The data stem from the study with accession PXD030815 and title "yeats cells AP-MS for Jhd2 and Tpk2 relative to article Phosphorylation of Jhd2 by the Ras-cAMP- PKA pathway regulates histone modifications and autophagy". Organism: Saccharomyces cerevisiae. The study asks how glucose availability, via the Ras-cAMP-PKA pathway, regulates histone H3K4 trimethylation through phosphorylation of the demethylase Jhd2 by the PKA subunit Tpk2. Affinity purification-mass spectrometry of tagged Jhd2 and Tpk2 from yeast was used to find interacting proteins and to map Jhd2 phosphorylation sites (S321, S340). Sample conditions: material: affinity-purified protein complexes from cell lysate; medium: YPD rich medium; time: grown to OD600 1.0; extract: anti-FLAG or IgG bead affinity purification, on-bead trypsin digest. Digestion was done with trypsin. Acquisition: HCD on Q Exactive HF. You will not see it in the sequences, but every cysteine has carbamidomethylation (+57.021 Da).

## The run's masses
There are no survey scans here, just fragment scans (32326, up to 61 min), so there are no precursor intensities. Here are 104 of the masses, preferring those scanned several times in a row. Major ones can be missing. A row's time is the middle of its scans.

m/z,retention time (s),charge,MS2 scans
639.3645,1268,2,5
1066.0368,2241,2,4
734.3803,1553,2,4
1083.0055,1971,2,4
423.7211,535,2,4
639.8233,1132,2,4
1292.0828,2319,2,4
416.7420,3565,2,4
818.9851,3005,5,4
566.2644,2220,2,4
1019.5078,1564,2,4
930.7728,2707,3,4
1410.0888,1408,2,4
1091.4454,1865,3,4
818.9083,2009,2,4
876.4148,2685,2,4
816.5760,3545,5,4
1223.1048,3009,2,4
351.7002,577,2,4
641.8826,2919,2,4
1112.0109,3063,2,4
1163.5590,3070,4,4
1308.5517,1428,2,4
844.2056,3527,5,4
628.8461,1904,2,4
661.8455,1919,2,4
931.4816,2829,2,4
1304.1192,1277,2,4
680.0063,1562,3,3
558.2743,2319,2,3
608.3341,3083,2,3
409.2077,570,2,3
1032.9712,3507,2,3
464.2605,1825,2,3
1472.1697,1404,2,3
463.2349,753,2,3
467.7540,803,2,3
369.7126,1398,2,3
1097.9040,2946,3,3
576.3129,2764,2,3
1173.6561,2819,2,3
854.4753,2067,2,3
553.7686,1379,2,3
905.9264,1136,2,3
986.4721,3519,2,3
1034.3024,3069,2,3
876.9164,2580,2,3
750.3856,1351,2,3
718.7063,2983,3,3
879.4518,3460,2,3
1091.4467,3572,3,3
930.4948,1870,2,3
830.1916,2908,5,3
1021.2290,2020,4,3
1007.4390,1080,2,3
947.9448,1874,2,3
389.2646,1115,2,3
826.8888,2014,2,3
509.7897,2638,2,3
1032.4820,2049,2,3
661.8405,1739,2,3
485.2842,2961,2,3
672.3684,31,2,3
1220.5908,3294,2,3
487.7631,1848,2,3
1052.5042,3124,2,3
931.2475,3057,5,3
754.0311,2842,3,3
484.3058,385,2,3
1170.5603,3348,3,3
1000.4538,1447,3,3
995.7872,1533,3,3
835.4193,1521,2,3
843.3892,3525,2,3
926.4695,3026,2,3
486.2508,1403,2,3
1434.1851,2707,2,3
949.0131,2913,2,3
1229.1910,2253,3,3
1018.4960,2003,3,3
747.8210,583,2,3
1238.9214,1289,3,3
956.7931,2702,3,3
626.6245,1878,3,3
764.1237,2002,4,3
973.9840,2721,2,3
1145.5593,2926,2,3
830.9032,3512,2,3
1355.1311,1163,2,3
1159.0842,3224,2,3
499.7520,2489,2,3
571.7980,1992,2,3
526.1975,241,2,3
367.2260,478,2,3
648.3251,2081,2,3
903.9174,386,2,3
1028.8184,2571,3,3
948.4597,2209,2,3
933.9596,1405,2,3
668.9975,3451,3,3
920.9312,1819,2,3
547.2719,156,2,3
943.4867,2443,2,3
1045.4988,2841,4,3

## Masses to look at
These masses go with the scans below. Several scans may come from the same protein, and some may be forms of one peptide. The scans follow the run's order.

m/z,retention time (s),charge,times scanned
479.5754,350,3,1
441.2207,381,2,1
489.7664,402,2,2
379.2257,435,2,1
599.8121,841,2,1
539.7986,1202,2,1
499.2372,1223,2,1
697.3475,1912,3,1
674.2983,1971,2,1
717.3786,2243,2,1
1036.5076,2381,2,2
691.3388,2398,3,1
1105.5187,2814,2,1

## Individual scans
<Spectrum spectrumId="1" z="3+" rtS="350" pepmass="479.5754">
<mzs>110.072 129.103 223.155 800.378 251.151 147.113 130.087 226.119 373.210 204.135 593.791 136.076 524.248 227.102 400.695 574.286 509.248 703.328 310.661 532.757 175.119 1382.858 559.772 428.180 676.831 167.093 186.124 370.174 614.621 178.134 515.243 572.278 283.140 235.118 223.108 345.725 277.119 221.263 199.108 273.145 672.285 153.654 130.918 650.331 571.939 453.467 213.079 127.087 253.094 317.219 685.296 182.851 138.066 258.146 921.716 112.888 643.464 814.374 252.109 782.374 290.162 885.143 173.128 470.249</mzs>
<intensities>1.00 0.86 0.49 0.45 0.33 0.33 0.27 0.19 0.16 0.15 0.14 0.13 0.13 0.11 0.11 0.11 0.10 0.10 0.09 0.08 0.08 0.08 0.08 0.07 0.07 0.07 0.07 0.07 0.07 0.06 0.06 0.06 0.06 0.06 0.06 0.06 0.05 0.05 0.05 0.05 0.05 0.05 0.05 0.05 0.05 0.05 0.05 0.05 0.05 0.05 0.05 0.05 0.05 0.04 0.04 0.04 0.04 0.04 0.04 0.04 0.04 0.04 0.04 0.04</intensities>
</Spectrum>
Fragment annotation: {"y1 +K": 147.11, "y3 +PE": 373.21, "y5 +SN": 574.29, "y6 +E": 703.33, "y7 +P": 800.38, "y7^2": 400.70, "y11^2": 593.79, "y12^2 +I": 650.33, "b2 +HI": 251.15, "b5 +SGN": 509.25, "b10^2": 532.76, "y1-18": 129.10, "y1-17": 130.09, "y2-18": 258.15, "y7-18": 782.37, "b6-17^2": 310.66, "b10-17^2": 524.25, "b11-18^2": 572.28, "a2": 223.16, "int PE-28": 199.11, "int PE": 227.10, "int PESN": 428.18, "Imm-H": 110.07}
Top hit: HISGNKPESNPEK (99%)

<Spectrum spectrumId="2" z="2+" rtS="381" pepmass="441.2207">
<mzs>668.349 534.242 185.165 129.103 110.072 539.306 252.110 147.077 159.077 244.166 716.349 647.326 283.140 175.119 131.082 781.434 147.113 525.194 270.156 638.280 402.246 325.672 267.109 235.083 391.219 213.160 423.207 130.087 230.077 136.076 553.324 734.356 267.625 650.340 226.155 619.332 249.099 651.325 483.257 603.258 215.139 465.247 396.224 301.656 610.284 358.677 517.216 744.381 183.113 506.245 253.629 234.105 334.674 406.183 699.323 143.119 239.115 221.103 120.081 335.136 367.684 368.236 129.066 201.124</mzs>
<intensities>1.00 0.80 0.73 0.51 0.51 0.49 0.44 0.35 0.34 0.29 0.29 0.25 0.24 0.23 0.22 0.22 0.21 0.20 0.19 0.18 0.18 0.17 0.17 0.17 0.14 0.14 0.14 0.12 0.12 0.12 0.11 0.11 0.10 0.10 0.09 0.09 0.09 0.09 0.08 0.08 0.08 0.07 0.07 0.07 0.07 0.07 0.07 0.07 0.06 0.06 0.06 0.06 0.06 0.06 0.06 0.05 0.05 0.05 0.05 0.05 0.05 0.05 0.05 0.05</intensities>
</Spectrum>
Fragment annotation: {"y1 +K": 147.11, "y2 +P": 244.17, "y6": 744.38, "b2 +HE": 267.11, "b4 +EE": 525.19, "b5 +L": 638.28, "y1-18": 129.10, "y1-17": 130.09, "y2-18": 226.16, "b2-18": 249.10, "a2": 239.12, "a5": 610.28, "Imm-H": 110.07}
Top hit: HEEELPK (99%)

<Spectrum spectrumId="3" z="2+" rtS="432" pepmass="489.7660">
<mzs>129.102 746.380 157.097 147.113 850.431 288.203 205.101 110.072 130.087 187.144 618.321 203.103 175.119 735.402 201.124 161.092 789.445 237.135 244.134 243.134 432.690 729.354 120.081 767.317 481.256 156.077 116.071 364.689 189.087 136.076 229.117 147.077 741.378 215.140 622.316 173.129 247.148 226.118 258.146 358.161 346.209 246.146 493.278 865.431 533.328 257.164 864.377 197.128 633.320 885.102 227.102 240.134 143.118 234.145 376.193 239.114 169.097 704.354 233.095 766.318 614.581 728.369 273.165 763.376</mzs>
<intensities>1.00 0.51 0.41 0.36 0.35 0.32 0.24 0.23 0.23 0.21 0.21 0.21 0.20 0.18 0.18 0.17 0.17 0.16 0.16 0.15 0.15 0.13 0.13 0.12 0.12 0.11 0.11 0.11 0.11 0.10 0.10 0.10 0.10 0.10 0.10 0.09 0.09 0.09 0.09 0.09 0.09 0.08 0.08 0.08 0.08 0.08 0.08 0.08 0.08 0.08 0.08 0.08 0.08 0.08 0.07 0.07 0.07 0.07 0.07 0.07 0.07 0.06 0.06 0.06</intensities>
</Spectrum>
Fragment annotation: {"y1 +K": 147.11, "y3 +AQ": 346.21, "y4 +F": 493.28, "y5 +E": 622.32, "y6 +I": 735.40, "y7 +D": 850.43, "b2 +KD": 244.13, "b5 +IEF": 633.32, "b6 +A": 704.35, "y1-18": 129.10, "y1-17": 130.09, "y2-17": 258.15, "b2-18": 226.12, "b2-17": 227.10, "parent-17^2": 481.26, "int DIE": 358.16, "Imm-F": 120.08}
Top hit: KDIEFAQK (99%)

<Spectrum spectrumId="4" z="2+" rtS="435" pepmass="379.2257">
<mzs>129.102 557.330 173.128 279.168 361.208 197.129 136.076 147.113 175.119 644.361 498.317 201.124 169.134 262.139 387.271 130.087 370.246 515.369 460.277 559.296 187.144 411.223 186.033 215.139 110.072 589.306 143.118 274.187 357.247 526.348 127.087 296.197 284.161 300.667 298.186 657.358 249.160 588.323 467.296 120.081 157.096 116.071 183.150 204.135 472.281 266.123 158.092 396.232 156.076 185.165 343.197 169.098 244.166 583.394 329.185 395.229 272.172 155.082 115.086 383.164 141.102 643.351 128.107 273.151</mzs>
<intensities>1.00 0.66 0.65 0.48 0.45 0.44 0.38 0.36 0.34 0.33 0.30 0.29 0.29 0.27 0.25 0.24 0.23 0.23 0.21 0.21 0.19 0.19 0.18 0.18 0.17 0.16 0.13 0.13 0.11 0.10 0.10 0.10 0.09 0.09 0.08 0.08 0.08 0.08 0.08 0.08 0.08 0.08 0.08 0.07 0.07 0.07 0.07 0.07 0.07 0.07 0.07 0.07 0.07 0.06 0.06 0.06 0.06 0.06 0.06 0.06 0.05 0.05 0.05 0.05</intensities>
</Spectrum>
Fragment annotation: {"y1 +K": 147.11, "y2 +D": 262.14, "y3 +V": 361.21, "y4 +V": 460.28, "y5 +P": 557.33, "y5^2": 279.17, "y6 +S": 644.36, "b2 +IS": 201.12, "y1-18": 129.10, "y1-17": 130.09, "y3-18": 343.20, "a2": 173.13, "int SPV": 284.16, "int PVV": 296.20, "int PVVD": 411.22}
Top hit: ISPVVDK (99%)

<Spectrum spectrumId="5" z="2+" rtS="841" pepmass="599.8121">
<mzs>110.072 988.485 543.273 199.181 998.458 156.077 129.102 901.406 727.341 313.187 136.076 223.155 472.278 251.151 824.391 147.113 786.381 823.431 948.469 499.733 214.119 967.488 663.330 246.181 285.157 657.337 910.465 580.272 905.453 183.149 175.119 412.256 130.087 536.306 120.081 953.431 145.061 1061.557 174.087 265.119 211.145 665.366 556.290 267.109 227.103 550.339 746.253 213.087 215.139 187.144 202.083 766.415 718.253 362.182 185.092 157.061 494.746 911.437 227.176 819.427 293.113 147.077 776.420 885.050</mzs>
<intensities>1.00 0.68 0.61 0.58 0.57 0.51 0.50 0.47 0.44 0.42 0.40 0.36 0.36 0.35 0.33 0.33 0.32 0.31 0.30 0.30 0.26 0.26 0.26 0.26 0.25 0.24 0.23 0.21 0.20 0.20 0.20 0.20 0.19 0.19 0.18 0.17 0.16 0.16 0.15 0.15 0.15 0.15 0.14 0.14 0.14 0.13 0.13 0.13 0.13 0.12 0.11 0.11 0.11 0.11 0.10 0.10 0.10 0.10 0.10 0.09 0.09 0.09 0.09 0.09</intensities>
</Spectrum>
Fragment annotation: {"y1 +K": 147.11, "y2 +V": 246.18, "y4 +PE": 472.28, "y7 +EAF": 819.43, "y8 +E": 948.47, "y9 +L": 1061.56, "b2 +HL": 251.15, "b5 +EEA": 580.27, "b6 +F": 727.34, "b7 +P": 824.39, "b8 +E": 953.43, "y1-18": 129.10, "y1-17": 130.09, "b3-18": 362.18, "a2": 223.16, "Imm-H": 110.07, "Imm-F": 120.08}
Top hit: HLEEAFPEVK (90%)

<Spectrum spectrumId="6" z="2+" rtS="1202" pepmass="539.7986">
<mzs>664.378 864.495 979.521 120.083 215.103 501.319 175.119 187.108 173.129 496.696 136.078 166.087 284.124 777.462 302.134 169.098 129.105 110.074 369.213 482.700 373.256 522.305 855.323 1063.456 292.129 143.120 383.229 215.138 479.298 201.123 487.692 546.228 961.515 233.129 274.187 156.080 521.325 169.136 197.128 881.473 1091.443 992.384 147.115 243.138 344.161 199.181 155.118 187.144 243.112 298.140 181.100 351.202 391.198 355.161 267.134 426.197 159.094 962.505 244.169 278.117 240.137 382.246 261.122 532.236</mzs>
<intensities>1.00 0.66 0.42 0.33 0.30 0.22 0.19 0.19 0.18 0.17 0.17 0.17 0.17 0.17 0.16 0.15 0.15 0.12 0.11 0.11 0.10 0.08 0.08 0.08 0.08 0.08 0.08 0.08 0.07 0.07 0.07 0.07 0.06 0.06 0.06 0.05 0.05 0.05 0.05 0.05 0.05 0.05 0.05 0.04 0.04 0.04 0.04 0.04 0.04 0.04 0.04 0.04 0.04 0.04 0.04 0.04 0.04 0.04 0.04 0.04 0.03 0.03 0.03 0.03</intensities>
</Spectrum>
Fragment annotation: {"y1 +R": 175.12, "y2 +V": 274.19, "y3 +V": 373.26, "y4 +Q": 501.32, "y5 +Y": 664.38, "y6 +I": 777.46, "y7 +S": 864.50, "y8 +D": 979.52, "b2 +VD": 215.10, "b3 +S": 302.13, "y8-18": 961.52, "b3-18": 284.12, "a2": 187.11, "int SI-28": 173.13, "int SI": 201.12, "int YQ": 292.13, "int YQV": 391.20, "Imm-Y": 136.08}
Top hit: VDSIYQVVR (99%)

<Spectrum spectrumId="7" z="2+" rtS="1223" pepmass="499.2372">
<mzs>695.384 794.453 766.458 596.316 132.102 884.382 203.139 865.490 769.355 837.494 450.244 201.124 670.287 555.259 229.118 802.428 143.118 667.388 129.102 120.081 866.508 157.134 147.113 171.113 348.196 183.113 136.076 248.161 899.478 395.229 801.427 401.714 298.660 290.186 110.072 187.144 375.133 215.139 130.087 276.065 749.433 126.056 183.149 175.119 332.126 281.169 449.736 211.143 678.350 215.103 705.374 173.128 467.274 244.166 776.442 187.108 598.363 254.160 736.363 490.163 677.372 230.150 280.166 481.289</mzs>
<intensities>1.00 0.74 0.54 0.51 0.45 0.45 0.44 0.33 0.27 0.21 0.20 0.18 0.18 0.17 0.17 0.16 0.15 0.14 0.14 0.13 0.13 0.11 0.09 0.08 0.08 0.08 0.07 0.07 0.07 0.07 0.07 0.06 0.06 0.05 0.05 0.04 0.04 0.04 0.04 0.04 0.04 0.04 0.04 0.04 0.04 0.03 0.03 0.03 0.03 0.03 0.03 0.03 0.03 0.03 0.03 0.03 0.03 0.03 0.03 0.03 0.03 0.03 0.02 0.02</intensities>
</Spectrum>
Fragment annotation: {"y1 +K": 147.11, "y2 +T": 248.16, "y3 +F": 395.23, "y4 +C": 555.26, "y5 +D": 670.29, "y6 +V": 769.36, "y7 +D": 884.38, "b2 +ID": 229.12, "y1-18": 129.10, "y1-17": 130.09, "y2-18": 230.15, "a2": 201.12, "int VDC": 375.13, "int DVDC": 490.16, "Imm-F": 120.08}
Top hit: IDVDCFTK (99%)

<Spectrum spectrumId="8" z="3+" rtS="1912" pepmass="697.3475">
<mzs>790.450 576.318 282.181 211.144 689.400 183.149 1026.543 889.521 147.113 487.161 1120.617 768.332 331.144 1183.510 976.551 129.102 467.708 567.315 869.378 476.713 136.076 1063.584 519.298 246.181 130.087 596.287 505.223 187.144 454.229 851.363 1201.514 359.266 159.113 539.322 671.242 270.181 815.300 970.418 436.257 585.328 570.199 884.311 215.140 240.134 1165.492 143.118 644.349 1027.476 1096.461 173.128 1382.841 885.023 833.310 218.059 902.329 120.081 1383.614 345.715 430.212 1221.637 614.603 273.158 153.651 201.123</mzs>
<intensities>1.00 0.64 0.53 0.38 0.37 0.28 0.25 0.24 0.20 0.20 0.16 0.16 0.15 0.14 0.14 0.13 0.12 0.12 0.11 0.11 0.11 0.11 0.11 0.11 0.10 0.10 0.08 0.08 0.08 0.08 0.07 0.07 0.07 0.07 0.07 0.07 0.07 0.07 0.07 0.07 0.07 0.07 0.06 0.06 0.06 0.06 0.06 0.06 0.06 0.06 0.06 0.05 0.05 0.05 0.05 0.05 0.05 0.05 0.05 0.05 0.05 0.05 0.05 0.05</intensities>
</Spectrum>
Fragment annotation: {"y1 +K": 147.11, "y2 +V": 246.18, "y3 +L": 359.27, "y4 +C": 519.30, "y5 +G": 576.32, "y6 +L": 689.40, "y7 +T": 790.45, "y8 +V": 889.52, "y9 +S": 976.55, "y10 +S": 1063.58, "y11 +G": 1120.62, "y12 +T": 1221.64, "b2 +PL": 211.14, "b3 +A": 282.18, "b5 +PG": 436.26, "b6 +C": 596.29, "b8 +GD": 768.33, "b9 +T": 869.38, "b10 +T": 970.42, "b13 +GSS": 1201.51, "y1-18": 129.10, "y1-17": 130.09, "b9-18": 851.36, "b12-18": 1096.46, "b13-18": 1183.51, "b15-18": 1383.61, "a2": 183.15, "int VT-28": 173.13, "int TL-28": 187.14, "int VT": 201.12, "int TL": 215.14, "int GC": 218.06, "int LGC": 331.14, "int GCLV": 430.21, "int PGCGD": 487.16}
Top hit: PLAPGCGDTTGSSVTLGCLVK (99%)

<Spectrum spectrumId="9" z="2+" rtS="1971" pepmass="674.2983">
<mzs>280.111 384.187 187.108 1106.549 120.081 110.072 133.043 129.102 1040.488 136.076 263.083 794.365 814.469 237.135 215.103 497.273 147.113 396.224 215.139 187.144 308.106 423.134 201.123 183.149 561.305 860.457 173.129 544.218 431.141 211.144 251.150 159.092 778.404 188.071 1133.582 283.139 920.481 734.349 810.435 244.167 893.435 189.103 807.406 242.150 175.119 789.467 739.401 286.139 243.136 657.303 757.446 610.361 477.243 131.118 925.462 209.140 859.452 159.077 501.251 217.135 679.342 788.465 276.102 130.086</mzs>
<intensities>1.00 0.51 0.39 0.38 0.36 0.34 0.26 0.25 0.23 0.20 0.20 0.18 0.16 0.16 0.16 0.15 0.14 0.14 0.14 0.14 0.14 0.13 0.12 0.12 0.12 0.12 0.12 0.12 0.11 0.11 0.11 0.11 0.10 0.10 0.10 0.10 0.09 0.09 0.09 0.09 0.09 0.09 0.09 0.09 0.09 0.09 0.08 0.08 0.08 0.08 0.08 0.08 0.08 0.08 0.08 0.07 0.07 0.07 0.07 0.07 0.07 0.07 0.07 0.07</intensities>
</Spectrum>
Fragment annotation: {"y3 +HVE": 384.19, "y4 +I": 497.27, "y5 +I": 610.36, "y6 +E": 739.40, "y7 +A": 810.44, "y8 +D": 925.46, "y9 +D": 1040.49, "b2 +CF": 308.11, "b3 +D": 423.13, "a1": 133.04, "a2": 280.11, "int DDAE": 431.14, "Imm-H": 110.07, "Imm-F": 120.08}
Top hit: CFDDAEIIHVE (99%)

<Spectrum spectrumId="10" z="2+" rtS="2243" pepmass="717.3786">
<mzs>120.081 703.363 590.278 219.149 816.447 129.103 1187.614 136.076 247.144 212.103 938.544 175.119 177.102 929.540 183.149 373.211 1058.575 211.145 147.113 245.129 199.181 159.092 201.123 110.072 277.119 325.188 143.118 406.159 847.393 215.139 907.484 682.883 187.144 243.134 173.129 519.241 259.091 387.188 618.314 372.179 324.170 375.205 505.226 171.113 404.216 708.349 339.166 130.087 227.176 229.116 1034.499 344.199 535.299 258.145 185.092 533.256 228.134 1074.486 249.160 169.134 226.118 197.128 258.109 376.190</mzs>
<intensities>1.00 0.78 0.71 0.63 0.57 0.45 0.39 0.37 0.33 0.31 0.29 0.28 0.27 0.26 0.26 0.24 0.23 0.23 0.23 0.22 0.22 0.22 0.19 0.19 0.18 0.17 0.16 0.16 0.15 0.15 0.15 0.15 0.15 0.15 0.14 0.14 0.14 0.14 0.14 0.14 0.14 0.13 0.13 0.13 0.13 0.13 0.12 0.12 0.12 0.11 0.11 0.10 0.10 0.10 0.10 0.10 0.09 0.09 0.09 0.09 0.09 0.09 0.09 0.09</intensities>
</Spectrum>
Fragment annotation: {"y1 +K": 147.11, "y3 +QE": 404.22, "y4 +E": 533.26, "y5 +G": 590.28, "y6 +L": 703.36, "y7 +I": 816.45, "y8 +L": 929.54, "y9 +E": 1058.58, "y10 +E": 1187.61, "b2 +VF": 247.14, "b3 +E": 376.19, "b4 +E": 505.23, "b5 +L": 618.31, "y1-18": 129.10, "y1-17": 130.09, "y2-18": 258.15, "y3-17": 387.19, "a2": 219.15, "int LG-28": 143.12, "int LG": 171.11, "int LI-28": 199.18, "int EL-28": 215.14, "int LI": 227.18, "int EL": 243.13, "int EQ": 258.11, "int EE": 259.09, "int FE": 277.12, "int EEL": 372.18, "int FEE": 406.16, "Imm-F": 120.08}
Top hit: VFEELILGEQEK (99%)

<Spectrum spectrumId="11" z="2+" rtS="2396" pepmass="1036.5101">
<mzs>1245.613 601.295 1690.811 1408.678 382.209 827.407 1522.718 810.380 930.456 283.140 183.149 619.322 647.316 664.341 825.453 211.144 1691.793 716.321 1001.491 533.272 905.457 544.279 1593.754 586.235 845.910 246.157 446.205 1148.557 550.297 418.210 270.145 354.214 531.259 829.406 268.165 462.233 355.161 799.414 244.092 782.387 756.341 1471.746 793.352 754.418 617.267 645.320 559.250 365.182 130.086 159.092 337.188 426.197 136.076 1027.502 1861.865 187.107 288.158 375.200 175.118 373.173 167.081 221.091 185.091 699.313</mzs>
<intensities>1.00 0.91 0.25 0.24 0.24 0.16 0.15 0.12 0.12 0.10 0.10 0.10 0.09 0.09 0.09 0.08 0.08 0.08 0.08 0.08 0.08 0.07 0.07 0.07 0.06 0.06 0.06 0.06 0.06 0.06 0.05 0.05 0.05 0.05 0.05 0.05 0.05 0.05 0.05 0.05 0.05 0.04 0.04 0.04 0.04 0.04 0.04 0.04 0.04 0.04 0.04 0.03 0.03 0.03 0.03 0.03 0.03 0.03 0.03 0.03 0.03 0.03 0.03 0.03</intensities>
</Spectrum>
Fragment annotation: {"y1 +R": 175.12, "y2 +A": 246.16, "y3 +E": 375.20, "y5 +PE": 601.30, "y6 +D": 716.32, "y7 +I": 829.41, "y8 +T": 930.46, "y9 +A": 1001.49, "y10 +F": 1148.56, "y11 +P": 1245.61, "y12 +Y": 1408.68, "y13 +N": 1522.72, "y14 +A": 1593.75, "y15 +P": 1690.81, "y15^2": 845.91, "y17 +GN": 1861.87, "b2 +PL": 211.14, "b3 +G": 268.17, "b4 +N": 382.21, "b6 +PA": 550.30, "b7 +N": 664.34, "b8 +Y": 827.41, "b4-17": 365.18, "b5-17": 462.23, "b6-17": 533.27, "b7-17": 647.32, "b8-17": 810.38, "a2": 183.15, "a4": 354.21, "a8": 799.41, "parent-18^2": 1027.50, "int NPA": 283.14, "int PANY": 446.21, "int PFATID": 645.32, "Imm-Y": 136.08}
Top hit: PLGNPANYPFATIDPEEAR (99%)

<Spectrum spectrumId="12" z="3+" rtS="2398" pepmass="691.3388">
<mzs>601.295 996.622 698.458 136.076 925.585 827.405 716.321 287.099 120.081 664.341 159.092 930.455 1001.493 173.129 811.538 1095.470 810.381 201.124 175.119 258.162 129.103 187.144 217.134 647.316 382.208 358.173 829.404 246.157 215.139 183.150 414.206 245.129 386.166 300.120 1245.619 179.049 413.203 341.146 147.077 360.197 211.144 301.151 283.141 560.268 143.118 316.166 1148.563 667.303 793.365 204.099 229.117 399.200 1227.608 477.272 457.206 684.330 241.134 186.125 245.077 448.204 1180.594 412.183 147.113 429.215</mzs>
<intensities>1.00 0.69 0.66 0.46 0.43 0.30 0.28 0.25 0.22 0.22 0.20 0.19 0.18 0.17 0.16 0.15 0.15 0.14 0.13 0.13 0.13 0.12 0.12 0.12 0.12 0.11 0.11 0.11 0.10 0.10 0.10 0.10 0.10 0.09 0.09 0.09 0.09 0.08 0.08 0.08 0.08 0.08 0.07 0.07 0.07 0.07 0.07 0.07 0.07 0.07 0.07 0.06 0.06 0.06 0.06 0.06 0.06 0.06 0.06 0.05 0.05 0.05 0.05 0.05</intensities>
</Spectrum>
The same neutral mass as scan 11, at another charge and at about the same time. Shared peaks include that scan's y2, y5, y6, y7, y8, y9, y10 and y11.
Fragment annotation: {"y1 +R": 175.12, "y2 +A": 246.16, "y5 +PEE": 601.30, "y5^2": 301.15, "y6 +D": 716.32, "y7 +I": 829.40, "y8 +T": 930.46, "y9 +A": 1001.49, "y10 +F": 1148.56, "y11 +P": 1245.62, "b2 +PL": 211.14, "b4 +GN": 382.21, "b7 +PAN": 664.34, "b8 +Y": 827.41, "y3-17": 358.17, "y11-18": 1227.61, "b7-17": 647.32, "b8-17": 810.38, "a2": 183.15, "int TI-28": 187.14, "int ID-28": 201.12, "int TI": 215.14, "int PF-28": 217.13, "int ID": 229.12, "int PF": 245.13, "int NPA": 283.14, "int PFA": 316.17, "Imm-F": 120.08, "Imm-Y": 136.08}
Top hit: PLGNPANYPFATIDPEEAR (99%)

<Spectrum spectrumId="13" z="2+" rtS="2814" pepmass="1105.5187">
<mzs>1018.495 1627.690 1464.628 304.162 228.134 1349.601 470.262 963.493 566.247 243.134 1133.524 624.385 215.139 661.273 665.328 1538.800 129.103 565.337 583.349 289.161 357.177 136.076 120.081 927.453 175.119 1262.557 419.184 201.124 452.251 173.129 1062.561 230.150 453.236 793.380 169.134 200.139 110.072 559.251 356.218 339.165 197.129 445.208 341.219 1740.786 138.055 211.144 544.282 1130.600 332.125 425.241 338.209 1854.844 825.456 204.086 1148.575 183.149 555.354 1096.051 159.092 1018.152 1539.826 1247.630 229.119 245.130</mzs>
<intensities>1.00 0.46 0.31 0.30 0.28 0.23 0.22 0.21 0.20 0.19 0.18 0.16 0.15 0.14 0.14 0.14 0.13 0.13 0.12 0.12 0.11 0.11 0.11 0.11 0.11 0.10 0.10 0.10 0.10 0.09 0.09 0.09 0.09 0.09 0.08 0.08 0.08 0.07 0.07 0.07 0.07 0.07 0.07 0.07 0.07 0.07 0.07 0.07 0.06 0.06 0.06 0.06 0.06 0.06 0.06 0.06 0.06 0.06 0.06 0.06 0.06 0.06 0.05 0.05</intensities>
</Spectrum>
Fragment annotation: {"y1 +R": 175.12, "y2 +E": 304.16, "y3 +D": 419.18, "y5 +VF": 665.33, "y6 +Q": 793.38, "y8 +PQ": 1018.50, "y9 +D": 1133.52, "y10 +E": 1262.56, "y11 +S": 1349.60, "y12 +D": 1464.63, "y13 +Y": 1627.69, "y14 +I": 1740.79, "b2 +EL": 243.13, "b3 +L": 356.22, "b4 +N": 470.26, "b5 +I": 583.35, "b3-18": 338.21, "b4-18": 452.25, "b4-17": 453.24, "b5-18": 565.34, "a2": 215.14, "a5": 555.35, "int LN-28": 200.14, "int LN": 228.13, "int LLN": 341.22, "Imm-F": 120.08, "Imm-Y": 136.08}
Top hit: ELLNIYDSEDPQQVFDER (99%)

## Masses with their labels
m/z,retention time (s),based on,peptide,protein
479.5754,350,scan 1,HISGNKPESNPEK,ECM14
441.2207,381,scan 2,HEEELPK,YAT2
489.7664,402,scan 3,KDIEFAQK,OLA1
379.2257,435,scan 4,ISPVVDK,YAT2
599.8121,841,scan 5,HLEEAFPEVK,APT1
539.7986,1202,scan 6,VDSIYQVVR,OLA1
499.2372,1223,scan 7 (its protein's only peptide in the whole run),IDVDCFTK,TIF34 (rests on one peptide)
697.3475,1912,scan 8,PLAPGCGDTTGSSVTLGCLVK,-
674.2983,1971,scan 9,CFDDAEIIHVE,OLA1
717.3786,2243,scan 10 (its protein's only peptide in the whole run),VFEELILGEQEK,CAJ1 (rests on one peptide)
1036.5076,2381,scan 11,PLGNPANYPFATIDPEEAR,OLA1
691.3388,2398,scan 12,PLGNPANYPFATIDPEEAR,OLA1
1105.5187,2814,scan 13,ELLNIYDSEDPQQVFDER,RPN3

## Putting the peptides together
- Scans 2 and 4: 2 peptides of Carnitine O-acetyltransferase YAT2 (YAT2, P40017). These scans cover residues 19-25 and 751-757 of its 923 residues.
- Scans 3, 6, 9, 11 and 12: 4 peptides of Obg-like ATPase 1 (OLA1, P38219). These scans cover residues 44-62, 117-136 and 155-162 of its 394 residues.